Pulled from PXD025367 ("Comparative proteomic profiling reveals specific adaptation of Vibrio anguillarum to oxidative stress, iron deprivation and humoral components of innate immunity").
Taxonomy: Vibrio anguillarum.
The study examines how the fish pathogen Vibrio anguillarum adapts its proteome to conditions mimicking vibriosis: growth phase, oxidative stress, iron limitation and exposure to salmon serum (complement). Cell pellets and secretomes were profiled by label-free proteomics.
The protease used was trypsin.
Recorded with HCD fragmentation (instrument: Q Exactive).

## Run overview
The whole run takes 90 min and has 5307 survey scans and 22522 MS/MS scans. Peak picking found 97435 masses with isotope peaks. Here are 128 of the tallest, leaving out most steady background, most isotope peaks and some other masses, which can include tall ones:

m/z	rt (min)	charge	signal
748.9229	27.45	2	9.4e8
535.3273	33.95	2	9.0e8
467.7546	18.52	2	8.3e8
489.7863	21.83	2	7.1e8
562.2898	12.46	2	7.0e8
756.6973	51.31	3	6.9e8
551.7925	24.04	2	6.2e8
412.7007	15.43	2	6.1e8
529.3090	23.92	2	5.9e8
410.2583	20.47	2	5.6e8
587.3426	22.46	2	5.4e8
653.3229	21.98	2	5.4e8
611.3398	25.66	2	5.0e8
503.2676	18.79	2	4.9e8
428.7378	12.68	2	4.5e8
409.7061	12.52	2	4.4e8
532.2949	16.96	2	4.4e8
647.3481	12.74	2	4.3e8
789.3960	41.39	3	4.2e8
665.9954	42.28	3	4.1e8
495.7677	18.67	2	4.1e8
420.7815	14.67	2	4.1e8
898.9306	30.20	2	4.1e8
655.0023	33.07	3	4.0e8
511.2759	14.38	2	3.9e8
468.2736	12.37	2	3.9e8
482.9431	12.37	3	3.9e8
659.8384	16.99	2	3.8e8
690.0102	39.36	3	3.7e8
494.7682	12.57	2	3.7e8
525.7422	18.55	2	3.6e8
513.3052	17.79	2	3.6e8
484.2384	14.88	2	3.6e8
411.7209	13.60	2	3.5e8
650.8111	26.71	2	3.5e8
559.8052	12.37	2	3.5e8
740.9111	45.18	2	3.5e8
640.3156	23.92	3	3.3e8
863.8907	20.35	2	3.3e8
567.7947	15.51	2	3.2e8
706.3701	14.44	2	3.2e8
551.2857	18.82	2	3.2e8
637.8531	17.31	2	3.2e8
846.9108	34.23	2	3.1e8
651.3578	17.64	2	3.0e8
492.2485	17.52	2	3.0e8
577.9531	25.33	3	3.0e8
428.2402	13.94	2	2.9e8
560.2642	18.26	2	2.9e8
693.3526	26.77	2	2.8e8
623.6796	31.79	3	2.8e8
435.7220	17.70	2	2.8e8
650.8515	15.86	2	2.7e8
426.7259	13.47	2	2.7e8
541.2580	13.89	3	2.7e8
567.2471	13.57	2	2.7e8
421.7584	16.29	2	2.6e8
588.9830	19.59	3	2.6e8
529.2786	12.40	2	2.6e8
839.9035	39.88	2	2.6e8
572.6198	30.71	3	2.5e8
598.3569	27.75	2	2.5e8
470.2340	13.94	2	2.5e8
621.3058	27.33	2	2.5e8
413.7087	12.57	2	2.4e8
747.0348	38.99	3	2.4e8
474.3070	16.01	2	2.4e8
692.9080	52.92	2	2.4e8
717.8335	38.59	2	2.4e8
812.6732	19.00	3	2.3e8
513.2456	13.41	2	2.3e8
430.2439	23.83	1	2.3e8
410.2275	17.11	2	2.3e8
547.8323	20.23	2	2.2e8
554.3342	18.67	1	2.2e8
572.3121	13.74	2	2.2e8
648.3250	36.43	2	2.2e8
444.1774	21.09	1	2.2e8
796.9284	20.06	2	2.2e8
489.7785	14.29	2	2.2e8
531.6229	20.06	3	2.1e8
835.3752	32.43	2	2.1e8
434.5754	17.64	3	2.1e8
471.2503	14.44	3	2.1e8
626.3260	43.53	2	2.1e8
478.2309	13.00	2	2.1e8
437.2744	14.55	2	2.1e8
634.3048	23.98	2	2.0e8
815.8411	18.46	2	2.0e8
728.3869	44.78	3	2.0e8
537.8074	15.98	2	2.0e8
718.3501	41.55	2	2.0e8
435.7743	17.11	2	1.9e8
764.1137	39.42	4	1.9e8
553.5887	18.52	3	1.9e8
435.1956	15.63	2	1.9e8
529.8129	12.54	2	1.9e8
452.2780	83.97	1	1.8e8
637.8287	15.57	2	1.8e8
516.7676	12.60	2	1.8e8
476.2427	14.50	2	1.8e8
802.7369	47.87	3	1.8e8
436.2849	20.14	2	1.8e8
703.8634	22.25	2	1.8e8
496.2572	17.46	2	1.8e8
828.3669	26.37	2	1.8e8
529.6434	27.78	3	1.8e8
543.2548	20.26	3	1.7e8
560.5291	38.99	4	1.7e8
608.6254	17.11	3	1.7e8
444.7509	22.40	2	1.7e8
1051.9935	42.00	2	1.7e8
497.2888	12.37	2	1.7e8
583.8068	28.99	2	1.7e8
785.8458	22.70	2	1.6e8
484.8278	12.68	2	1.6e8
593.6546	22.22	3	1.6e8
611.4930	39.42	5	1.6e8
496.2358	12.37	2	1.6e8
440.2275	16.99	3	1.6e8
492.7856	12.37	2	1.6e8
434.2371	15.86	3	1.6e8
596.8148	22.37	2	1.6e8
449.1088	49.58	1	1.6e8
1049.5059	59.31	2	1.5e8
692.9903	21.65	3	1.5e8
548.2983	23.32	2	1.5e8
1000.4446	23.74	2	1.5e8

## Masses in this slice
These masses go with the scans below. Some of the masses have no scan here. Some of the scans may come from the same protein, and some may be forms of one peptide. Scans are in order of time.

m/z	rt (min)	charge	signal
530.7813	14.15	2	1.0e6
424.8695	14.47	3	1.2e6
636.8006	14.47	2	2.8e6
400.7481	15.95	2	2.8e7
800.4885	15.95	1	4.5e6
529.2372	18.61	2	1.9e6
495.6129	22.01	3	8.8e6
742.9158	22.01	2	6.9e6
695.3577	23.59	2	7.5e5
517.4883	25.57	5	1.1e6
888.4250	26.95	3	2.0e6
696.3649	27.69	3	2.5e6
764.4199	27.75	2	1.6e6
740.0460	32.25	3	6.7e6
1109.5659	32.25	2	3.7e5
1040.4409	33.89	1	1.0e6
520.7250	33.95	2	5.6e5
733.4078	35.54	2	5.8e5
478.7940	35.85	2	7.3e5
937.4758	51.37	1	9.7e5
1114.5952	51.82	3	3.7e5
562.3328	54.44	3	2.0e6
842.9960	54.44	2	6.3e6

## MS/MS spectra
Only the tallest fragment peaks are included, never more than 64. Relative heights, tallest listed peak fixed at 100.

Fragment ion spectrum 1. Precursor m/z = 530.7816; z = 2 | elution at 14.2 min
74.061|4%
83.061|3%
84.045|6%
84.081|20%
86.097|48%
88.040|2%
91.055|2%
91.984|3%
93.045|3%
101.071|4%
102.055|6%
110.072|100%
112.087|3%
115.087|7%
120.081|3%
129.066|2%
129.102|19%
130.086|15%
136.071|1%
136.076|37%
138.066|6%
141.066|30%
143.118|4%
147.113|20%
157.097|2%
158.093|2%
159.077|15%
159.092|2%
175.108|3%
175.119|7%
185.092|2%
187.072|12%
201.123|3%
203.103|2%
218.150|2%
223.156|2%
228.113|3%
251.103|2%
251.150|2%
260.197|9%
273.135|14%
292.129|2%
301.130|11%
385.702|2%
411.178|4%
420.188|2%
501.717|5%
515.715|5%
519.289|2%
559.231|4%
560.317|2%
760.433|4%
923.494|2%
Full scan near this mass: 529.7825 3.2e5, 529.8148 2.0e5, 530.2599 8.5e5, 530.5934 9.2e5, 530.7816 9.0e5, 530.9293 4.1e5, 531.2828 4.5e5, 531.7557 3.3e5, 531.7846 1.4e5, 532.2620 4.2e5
Interpreted peaks: imm(Q-NH3) (84.045), imm(L/I) (86.097), imm(Q) (101.071), imm(H) (110.072), imm(R-NH3) (112.087), imm(Y) (136.076), y1-NH3 (158.093), y1 (175.119), int(LS) (201.123), a2 (273.135), int(YQ) (292.129), b2 (301.130), b3-H2O (411.178), y5 (519.289), y7 (760.433), y8 (923.494)
Best match: HYQLSSLGR
Confidence: 98%
Protein: Mannose-6-phosphate isomerase (manA, A0AAW4B5Y3)

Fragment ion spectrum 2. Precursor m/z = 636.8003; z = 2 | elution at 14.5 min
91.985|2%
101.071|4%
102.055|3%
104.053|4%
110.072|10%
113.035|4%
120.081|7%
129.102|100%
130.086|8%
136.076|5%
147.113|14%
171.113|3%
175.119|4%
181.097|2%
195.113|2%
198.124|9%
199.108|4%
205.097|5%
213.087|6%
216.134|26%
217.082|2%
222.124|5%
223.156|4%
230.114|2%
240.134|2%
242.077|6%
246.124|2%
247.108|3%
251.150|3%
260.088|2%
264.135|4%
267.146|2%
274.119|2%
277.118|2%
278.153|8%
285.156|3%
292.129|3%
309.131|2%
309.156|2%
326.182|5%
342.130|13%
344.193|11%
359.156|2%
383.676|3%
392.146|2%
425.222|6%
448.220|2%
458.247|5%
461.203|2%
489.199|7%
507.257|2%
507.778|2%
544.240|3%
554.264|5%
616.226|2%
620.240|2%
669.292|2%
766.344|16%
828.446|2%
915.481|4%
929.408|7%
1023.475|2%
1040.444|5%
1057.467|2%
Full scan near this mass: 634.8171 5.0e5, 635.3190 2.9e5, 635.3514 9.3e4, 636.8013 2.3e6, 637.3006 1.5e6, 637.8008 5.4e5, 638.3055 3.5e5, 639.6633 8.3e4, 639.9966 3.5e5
Interpreted peaks: imm(Q) (101.071), imm(E) (102.055), imm(M) (104.053), imm(F) (120.081), y1-H2O (129.102), y1-NH3 (130.086), imm(Y) (136.076), y1 (147.113), b2-H2O (198.124), b2-NH3 (199.108), b2 (216.134), y2 (278.153), b3-H2O (326.182), int(PDE) (342.130), b3 (344.193), y6^2 (383.676), int(DEF) (392.146), y3 (425.222), int(PDEF) (489.199), b4 (507.257), y4 (554.264), int(PDEFM) (620.240), y5 (669.292), y6 (766.344), y7 (929.408), y8-NH3 (1040.444), y8 (1057.467)
Best match: SKQYPDEFMK
Confidence: 99%
Protein: Acetyltransferase (orf16x2, O31014)

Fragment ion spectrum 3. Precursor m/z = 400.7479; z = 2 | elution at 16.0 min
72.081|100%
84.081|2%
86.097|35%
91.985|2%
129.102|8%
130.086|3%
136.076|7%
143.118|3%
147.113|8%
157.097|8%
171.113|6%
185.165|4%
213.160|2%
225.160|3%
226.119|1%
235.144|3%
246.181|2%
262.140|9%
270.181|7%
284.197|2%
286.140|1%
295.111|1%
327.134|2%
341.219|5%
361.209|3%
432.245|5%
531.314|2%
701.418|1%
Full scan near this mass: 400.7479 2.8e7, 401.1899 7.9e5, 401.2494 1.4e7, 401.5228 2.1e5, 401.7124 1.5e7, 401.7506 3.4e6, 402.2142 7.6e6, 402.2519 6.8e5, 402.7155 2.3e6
Interpreted peaks: imm(V) (72.081), imm(K-NH3) (84.081), imm(L/I) (86.097), a2 (129.102), y1-NH3 (130.086), int(GL-CO) (143.118), y1 (147.113), b2 (157.097), int(GL) (171.113), int(LV-CO) (185.165), int(LV) (213.160), y2 (262.140), b3 (270.181), int(LVA) (284.197), int(AVD) (286.140), int(GLVA) (341.219), y3 (361.209), y4 (432.245), y5 (531.314), y7 (701.418)
Best match: VGLVAVDK
Confidence: 99%

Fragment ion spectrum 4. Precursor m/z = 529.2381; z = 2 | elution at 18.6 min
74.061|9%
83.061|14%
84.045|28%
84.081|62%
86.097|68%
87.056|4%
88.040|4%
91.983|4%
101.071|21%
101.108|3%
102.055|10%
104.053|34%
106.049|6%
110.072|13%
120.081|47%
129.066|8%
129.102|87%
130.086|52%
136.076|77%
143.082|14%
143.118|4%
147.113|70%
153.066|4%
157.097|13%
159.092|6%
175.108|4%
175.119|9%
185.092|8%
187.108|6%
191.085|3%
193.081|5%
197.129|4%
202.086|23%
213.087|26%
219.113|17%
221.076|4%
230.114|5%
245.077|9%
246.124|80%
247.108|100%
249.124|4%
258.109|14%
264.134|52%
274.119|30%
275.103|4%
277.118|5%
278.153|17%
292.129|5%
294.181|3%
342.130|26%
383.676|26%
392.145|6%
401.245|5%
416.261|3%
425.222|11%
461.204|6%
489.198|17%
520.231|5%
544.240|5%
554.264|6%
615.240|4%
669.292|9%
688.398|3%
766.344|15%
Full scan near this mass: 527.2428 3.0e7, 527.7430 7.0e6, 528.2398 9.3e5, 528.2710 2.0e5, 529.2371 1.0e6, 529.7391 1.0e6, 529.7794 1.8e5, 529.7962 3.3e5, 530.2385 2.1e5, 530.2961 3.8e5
Relative to scan 2, this peptide measures about 215.12 Da lighter. Recurring here: that scan's y1, y2, y3, y4, y5, y6 and y6^2. Shifted by that mass: scan 2's b4 to 292.129 (b2 here).
Interpreted peaks: imm(E-H2O) (84.045), imm(K-NH3) (84.081), imm(D) (88.040), a1 (101.071), imm(K) (101.108), imm(E) (102.055), imm(M) (104.053), imm(F) (120.081), y1-H2O (129.102), y1-NH3 (130.086), imm(Y) (136.076), y1 (147.113), a2 (264.134), b2-H2O (274.119), b2-NH3 (275.103), y2 (278.153), b2 (292.129), int(PDE) (342.130), y6^2 (383.676), int(DEF) (392.145), y3 (425.222), int(PDEF) (489.198), p-H2O^2 (520.231), y4 (554.264), b5-H2O (615.240), y5 (669.292), y6 (766.344)
Best match: QYPDEFMK
Confidence: 99%
Protein: Acetyltransferase (orf16x2, O31014)

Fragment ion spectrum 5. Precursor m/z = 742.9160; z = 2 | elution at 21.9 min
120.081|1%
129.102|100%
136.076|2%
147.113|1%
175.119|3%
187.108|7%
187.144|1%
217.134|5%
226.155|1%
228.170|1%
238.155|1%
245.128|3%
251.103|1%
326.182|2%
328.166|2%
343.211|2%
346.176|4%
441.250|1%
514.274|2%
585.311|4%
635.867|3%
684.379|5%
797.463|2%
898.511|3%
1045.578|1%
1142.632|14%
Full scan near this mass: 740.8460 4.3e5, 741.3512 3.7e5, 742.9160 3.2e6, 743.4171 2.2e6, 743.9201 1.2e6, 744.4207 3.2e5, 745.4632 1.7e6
Interpreted peaks: imm(F) (120.081), y1 (175.119), a2 (187.108), y3-NH3 (326.182), int(PFT-H2O) (328.166), y3 (343.211), int(PFT) (346.176), y9-NH3^2 (441.250), y5 (514.274), y6 (585.311), y12^2 (635.867), y7 (684.379), y8 (797.463), y9 (898.511), y10 (1045.578)
Best match: DVKPFTIVAGNPAR
Confidence: 99%
Protein: Acetyltransferase (orf16x2, O31014)

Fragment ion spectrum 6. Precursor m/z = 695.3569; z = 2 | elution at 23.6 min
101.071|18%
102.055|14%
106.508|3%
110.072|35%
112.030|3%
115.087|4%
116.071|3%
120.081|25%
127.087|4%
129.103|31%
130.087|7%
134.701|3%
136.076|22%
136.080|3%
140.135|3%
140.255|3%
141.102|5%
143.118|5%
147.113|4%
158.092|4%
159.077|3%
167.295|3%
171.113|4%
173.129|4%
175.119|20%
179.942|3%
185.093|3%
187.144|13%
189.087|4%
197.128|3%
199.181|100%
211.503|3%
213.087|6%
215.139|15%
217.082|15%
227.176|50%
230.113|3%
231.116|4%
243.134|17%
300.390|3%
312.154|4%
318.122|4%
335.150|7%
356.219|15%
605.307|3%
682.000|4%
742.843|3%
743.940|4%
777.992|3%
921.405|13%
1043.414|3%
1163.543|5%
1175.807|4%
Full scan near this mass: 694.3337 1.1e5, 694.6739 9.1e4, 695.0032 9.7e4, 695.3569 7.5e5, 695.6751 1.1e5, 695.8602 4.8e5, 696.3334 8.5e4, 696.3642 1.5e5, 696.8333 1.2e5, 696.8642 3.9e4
Interpreted peaks: imm(Q) (101.071), imm(E) (102.055), y1-NH3 (158.092), y1 (175.119), int(SE-CO) (189.087), a2 (199.181), int(LE-CO) (215.139), int(SE) (217.082), b2 (227.176), int(LE) (243.134), y2-NH3 (318.122), y2 (335.150), b3 (356.219), y7 (921.405), y9 (1163.543)
Best match: ILELSEQEIC(+57.02)R
Confidence: 70%
Protein: XRE family transcriptional regulator (EAY07_15740, A0A241NLD9), if the peptide is right

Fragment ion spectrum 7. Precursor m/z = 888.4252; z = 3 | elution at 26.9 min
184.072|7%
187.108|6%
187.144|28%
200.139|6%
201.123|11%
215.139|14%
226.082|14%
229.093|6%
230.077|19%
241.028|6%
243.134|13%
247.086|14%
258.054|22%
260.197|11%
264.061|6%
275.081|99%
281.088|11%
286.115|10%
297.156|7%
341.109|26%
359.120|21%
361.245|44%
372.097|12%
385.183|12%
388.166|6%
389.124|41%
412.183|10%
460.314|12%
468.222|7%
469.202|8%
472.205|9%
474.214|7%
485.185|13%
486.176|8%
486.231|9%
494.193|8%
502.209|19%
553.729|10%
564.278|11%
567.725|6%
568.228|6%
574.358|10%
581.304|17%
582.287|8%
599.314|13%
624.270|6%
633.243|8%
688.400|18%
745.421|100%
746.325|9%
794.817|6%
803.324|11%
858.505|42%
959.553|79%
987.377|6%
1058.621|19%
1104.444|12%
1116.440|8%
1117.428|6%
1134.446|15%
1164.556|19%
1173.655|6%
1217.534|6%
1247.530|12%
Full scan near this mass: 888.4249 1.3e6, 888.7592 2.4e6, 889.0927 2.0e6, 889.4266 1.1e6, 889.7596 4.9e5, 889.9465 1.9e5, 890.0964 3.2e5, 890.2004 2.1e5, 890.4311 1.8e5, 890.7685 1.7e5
Interpreted peaks: int(TI-CO) (187.144), int(VT) (201.123), int(TI) (215.139), int(NN) (229.093), int(ND) (230.077), int(IE) (243.134), a2 (247.086), b2-NH3 (258.054), y2 (260.197), b2 (275.081), int(GNN) (286.115), int(END-H2O) (341.109), int(END) (359.120), y3 (361.245), b3-NH3 (372.097), int(GNNV) (385.183), int(C(+57.02)NI) (388.166), b3 (389.124), y4 (460.314), int(IEND) (472.205), a4 (474.214), b4-NH3 (485.185), int(C(+57.02)SHT) (486.176), b8^2 (494.193), b4 (502.209), b9^2 (567.725), b9^2 M+1 (568.228), y5 (574.358), b10^2 (624.270), y6 (688.400), y7 (745.421), b13-NH3^2 (794.817), b13^2 (803.324), y8 (858.505), y9 (959.553), b8 (987.377), y10 (1058.621), b9-H2O (1116.440), b9-NH3 (1117.428), b9 (1134.446), y11 (1173.655), b10 (1247.530)
Best match: NC(+57.02)NIC(+57.02)SHTFIENDVTIGNNVTIK
Confidence: 99%
Protein: Acetyltransferase (orf16x2, O31014)

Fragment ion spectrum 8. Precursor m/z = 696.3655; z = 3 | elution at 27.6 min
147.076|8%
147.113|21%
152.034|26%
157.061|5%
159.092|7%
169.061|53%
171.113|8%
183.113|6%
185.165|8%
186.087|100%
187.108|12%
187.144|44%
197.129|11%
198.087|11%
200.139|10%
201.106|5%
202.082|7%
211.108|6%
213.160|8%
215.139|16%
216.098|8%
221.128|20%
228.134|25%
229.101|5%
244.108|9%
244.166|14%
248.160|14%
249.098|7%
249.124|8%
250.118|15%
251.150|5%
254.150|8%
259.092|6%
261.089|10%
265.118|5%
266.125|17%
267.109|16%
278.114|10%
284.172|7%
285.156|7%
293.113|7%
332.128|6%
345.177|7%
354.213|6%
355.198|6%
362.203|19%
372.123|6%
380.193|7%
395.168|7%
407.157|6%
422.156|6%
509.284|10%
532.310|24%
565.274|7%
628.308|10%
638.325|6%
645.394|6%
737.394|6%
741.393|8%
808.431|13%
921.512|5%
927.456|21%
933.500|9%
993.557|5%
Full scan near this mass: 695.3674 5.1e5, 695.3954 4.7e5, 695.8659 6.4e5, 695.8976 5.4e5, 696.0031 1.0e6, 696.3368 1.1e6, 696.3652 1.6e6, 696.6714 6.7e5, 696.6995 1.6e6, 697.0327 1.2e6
Interpreted peaks: y1 (147.113), a2 (221.128), y2 (248.160), b2 (249.124), int(NIG) (285.156), y3-NH3 (345.177), b3 (362.203), int(IHE) (380.193), y5 (532.310), b5 (628.308), y12^2 (638.325), y6 (645.394), b6 (741.393), b8 (927.456), y9 (933.500)
Best match: TFIHELADVQSSNIGINTK
Confidence: 99%
Protein: Acetyltransferase (orf16x2, O31014)
Probably co-isolated: GQINYEEMEALAVEHQPK, 3+, precursor 696.00. Ions: b2 (186.087), y2 (244.166), y4 (509.284), y6 (737.394), y7 (808.431), y8 (921.512)

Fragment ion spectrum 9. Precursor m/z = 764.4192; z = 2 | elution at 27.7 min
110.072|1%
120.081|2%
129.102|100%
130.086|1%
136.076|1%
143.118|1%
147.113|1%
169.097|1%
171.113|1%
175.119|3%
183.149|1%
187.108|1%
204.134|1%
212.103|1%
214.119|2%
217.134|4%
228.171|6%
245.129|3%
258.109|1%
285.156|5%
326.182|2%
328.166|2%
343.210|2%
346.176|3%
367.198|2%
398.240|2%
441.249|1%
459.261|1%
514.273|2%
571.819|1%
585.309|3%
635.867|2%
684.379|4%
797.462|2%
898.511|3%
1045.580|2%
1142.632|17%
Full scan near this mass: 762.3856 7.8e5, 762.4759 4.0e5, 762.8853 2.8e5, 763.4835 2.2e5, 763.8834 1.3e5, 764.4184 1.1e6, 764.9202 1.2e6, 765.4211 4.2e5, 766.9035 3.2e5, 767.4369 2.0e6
Against scan 5, the neutral mass is about 43.01 Da heavier. Shared peaks include scan 5's y3, y5, y6, y7, y8, y9, y10 and y12^2.
Interpreted peaks: imm(F) (120.081), y1 (175.119), b2 (258.109), y3-NH3 (326.182), int(PFT-H2O) (328.166), y3 (343.210), int(PFT) (346.176), y9-NH3^2 (441.249), int(PFTI) (459.261), y5 (514.273), y11^2 (571.819), y6 (585.309), y12^2 (635.867), y7 (684.379), y8 (797.462), y9 (898.511), y10 (1045.580), y11 (1142.632)
Best match: (+43.01)-DVKPFTIVAGNPAR
Confidence: 85%
Protein: Acetyltransferase (orf16x2, O31014)

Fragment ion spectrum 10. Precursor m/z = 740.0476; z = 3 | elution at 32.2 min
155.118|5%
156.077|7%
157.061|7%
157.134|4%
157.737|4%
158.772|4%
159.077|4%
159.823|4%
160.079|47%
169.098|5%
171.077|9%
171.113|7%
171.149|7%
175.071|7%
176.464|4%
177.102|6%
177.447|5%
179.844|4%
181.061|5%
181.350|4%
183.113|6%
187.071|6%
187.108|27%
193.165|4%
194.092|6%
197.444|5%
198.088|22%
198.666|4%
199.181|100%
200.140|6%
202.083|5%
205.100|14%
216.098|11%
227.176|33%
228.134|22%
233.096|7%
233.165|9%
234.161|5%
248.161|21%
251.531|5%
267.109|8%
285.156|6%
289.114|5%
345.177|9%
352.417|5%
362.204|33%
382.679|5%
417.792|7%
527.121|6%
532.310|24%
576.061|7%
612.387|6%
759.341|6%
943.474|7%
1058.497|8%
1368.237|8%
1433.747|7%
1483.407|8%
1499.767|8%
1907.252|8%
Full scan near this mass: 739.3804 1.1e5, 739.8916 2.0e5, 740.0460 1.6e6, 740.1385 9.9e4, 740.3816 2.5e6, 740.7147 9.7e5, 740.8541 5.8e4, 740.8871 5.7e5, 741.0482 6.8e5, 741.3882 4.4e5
Compared with scan 8, the neutral mass is about 131.05 Da heavier. Shared peaks include that scan's y2 and y5. Shifted by that mass: scan 8's b8 to 1058.497 (b9 here).
Interpreted peaks: a2 (205.100), b2 (233.096), y2 (248.161), y3-NH3 (345.177), y3 (362.204), y5 (532.310), b8 (943.474), b9 (1058.497)
Best match: MTFIHELADVQSSNIGINTK
Confidence: 90%
Protein: Acetyltransferase (orf16x2, O31014)

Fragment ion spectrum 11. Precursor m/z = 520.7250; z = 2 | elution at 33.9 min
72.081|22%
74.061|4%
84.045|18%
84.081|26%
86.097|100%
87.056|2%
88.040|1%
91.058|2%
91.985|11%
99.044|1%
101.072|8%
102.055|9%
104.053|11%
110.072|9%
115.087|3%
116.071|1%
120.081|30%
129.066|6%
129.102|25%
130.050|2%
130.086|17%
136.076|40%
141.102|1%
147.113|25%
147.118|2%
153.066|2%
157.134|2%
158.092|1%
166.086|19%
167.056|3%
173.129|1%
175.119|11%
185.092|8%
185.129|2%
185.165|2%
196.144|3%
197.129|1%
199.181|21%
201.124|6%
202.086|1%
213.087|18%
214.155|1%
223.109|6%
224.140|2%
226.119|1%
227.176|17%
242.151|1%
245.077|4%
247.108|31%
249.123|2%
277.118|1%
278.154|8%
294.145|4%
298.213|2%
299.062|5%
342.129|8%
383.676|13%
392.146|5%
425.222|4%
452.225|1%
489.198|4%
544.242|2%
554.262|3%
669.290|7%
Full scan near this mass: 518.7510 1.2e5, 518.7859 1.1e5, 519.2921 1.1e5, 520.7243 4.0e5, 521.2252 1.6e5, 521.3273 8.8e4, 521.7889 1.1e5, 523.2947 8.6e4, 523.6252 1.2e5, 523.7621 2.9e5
Against scan 4, the neutral mass is about 17.03 Da lighter. Recurring here: scan 4's y1, y2, y3, y4, y5 and y6^2.
Interpreted peaks: a1 (84.045), imm(K-NH3) (84.081), imm(D) (88.040), imm(Q) (101.072), imm(E) (102.055), imm(M) (104.053), imm(F) (120.081), y1-H2O (129.102), y1-NH3 (130.086), imm(Y) (136.076), y1 (147.113), a2 (247.108), y2 (278.154), int(PDE) (342.129), y6^2 (383.676), int(DEF) (392.146), y3 (425.222), int(PDEF) (489.198), y4 (554.262), y5 (669.290)
Best match: (-17.03)-QYPDEFMK
Confidence: 99%
Protein: Acetyltransferase (orf16x2, O31014)

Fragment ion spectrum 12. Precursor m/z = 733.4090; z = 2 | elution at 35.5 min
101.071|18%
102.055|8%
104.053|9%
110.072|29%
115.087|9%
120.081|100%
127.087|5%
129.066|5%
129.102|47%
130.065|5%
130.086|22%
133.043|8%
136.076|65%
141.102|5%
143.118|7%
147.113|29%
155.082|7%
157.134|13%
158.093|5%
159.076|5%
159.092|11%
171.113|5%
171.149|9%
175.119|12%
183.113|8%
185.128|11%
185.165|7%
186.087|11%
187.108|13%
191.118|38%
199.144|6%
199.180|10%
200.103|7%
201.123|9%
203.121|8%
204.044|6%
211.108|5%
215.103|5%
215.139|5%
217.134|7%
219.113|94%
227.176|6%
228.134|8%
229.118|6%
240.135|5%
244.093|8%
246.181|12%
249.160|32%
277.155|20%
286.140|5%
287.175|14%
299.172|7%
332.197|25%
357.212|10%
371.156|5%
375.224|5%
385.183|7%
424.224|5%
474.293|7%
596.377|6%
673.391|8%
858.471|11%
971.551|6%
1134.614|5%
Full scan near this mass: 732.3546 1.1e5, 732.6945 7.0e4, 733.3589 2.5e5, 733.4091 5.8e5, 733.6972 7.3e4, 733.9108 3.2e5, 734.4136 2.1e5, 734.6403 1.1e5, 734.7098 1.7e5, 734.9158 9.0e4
Interpreted peaks: imm(Q) (101.071), imm(E) (102.055), imm(F) (120.081), y1-H2O (129.102), y1-NH3 (130.086), imm(Y) (136.076), y1 (147.113), int(AI-CO) (157.134), int(NA-CO) (158.093), int(AI) (185.128), int(NA) (186.087), a2 (191.118), int(AQ) (200.103), int(VE-CO) (201.123), int(VE-H2O) (211.108), b2 (219.113), int(LN) (228.134), int(VE) (229.118), y2 (246.181), int(IY-CO) (249.160), int(IY) (277.155), int(LNA) (299.172), b3 (332.197), y3-H2O (357.212), y3 (375.224), int(NAAQ) (385.183), y4 (474.293), y6 (673.391), y8 (858.471), y9 (971.551), y10 (1134.614)
Best match: FAIYLNAAQVEVK
Confidence: 99%
Protein: Mannose-6-phosphate isomerase (manA, A0AAW4B5Y3)

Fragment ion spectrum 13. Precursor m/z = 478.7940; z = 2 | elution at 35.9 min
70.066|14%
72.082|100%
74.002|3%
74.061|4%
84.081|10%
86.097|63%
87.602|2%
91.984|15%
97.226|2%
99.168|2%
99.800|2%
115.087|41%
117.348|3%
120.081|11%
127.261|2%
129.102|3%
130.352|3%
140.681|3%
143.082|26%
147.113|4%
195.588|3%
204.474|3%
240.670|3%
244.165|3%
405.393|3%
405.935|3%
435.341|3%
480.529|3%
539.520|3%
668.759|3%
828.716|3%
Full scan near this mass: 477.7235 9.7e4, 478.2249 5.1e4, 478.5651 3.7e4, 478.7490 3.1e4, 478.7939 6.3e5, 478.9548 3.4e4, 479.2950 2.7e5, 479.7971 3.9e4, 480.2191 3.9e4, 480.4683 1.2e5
Interpreted peaks: none
Best match: none found

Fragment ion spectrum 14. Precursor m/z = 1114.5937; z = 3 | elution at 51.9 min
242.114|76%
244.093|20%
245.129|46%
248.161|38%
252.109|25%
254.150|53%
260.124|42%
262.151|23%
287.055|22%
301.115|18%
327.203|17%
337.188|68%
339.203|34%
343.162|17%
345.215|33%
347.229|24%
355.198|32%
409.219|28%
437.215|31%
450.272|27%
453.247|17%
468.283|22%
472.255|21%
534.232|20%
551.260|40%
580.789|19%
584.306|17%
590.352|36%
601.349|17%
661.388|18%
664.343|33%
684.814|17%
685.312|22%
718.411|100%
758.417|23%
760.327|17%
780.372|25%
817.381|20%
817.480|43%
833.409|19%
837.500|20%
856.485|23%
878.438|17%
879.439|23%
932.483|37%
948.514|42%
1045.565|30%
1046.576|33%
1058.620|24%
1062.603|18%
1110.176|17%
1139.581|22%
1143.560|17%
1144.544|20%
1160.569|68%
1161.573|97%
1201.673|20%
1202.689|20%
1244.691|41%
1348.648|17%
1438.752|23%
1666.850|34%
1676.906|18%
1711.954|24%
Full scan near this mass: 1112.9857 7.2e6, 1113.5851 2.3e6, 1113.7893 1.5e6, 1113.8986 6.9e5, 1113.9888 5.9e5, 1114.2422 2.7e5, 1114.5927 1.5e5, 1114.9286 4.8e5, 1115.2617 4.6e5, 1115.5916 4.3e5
Interpreted peaks: int(GEG) (244.093), y2 (248.161), int(PGV) (254.150), int(DNA) (301.115), y3 (347.229), int(PGVT) (355.198), int(PGVTI) (468.283), y6 (590.352), y7 (661.388), y8 (718.411), b7 (760.327), y9 (817.480), y19^2 (856.485), y12 (1058.620), y14 (1244.691), y19 (1711.954)
Best match: TVVC(+57.02)DNASIGANTTILPGVTIGEGALVGAGSVVTK
Confidence: 90%
Protein: Acetyltransferase (orf16x2, O31014)

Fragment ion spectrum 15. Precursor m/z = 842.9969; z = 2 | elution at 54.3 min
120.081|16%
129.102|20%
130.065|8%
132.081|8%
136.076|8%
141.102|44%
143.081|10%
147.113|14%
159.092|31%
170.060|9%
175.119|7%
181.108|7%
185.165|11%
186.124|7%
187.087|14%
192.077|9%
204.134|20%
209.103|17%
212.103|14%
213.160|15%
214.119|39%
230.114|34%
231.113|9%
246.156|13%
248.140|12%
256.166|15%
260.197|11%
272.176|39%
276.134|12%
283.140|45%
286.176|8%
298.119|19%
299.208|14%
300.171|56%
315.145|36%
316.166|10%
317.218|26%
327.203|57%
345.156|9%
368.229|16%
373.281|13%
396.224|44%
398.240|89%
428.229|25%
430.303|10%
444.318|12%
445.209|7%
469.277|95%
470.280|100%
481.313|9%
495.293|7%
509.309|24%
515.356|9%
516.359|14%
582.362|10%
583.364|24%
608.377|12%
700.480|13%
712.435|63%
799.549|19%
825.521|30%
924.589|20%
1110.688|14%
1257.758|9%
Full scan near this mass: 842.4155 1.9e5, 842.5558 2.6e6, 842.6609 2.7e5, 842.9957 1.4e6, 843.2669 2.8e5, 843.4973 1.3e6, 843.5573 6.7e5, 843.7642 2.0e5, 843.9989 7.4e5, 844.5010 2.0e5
Interpreted peaks: imm(F) (120.081), y1-H2O (129.102), y1 (147.113), imm(W) (159.092), y2-H2O (186.124), y2 (204.134), a2 (272.176), int(PNA) (283.140), int(SVV) (286.176), y3-H2O (299.208), b2 (300.171), y3 (317.218), int(LPNA) (396.224), b3 (428.229), y4 (430.303), int(PNAII) (509.309), y7 (712.435), y8 (825.521), y9 (924.589), y11 (1110.688), y12 (1257.758)
Best match: IWQFSVVLPNAIIGK
Confidence: 98%
Protein: Acetyltransferase (orf16x2, O31014)

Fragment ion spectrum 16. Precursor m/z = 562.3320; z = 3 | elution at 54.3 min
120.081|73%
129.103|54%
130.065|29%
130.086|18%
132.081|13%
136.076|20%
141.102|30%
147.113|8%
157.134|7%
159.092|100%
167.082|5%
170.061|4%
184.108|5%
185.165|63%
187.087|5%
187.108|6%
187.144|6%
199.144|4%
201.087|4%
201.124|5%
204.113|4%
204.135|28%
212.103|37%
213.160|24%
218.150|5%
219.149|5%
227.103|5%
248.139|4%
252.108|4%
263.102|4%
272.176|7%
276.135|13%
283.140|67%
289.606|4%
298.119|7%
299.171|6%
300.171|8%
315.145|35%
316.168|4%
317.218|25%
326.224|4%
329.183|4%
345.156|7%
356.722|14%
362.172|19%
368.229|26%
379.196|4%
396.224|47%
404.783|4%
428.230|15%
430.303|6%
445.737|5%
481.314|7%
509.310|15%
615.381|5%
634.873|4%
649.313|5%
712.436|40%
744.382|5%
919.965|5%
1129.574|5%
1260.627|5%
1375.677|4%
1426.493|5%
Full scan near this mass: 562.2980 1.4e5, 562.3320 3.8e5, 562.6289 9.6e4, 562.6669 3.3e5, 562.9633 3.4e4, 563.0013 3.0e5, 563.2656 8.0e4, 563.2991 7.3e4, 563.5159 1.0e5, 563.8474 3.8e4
The same neutral mass as scan 15, in a different charge state and at about the same time. Recurring here: scan 15's b2, b3, y1, y2, y3, y4 and y7.
Interpreted peaks: imm(F) (120.081), y1-H2O (129.103), y1-NH3 (130.086), y1 (147.113), imm(W) (159.092), y2-NH3 (187.108), y2 (204.135), a2 (272.176), int(PNA) (283.140), int(NAI) (299.171), b2 (300.171), y3 (317.218), y7^2 (356.722), int(LPNA) (396.224), b3 (428.230), y4 (430.303), int(PNAII) (509.310), y6 (615.381), y7 (712.436)
Best match: IWQFSVVLPNAIIGK
Confidence: 95%
Protein: Acetyltransferase (orf16x2, O31014)

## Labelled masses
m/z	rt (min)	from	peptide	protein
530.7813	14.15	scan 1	HYQLSSLGR	manA
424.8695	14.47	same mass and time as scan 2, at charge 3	SKQYPDEFMK	orf16x2
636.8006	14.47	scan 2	SKQYPDEFMK	orf16x2
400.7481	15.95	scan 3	VGLVAVDK	-
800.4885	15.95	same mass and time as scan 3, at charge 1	VGLVAVDK	-
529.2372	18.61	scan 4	QYPDEFMK	orf16x2
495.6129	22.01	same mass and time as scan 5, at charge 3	DVKPFTIVAGNPAR	orf16x2
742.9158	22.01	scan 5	DVKPFTIVAGNPAR	orf16x2
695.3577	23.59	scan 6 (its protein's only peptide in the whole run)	ILELSEQEIC(+57.02)R (uncertain)	XRE family transcriptional regulator (A0A241NLD9), if the peptide is right (rests on one peptide)
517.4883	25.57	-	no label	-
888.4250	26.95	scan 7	NC(+57.02)NIC(+57.02)SHTFIENDVTIGNNVTIK	orf16x2
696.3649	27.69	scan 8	TFIHELADVQSSNIGINTK	orf16x2
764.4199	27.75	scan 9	(+43.01)-DVKPFTIVAGNPAR	orf16x2
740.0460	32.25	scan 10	MTFIHELADVQSSNIGINTK	orf16x2
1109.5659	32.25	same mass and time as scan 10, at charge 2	MTFIHELADVQSSNIGINTK	orf16x2
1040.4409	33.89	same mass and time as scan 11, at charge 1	(-17.03)-QYPDEFMK	orf16x2
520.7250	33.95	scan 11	(-17.03)-QYPDEFMK	orf16x2
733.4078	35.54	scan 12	FAIYLNAAQVEVK	manA
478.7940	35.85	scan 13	no label	-
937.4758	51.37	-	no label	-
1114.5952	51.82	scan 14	TVVC(+57.02)DNASIGANTTILPGVTIGEGALVGAGSVVTK	orf16x2
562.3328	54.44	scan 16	IWQFSVVLPNAIIGK	orf16x2
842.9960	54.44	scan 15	IWQFSVVLPNAIIGK	orf16x2

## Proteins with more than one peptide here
- Scans 1 and 12: 2 peptides of Mannose-6-phosphate isomerase (manA, A0AAW4B5Y3). These scans cover residues 336-348 and 388-396 of its 402 residues.
- Scans 2, 4, 5, 7, 8, 9, 10, 11, 14, 15 and 16: 8 peptides of Acetyltransferase (orf16x2, O31014). These scans cover residues 1-58 and 89-147 of its 151 residues.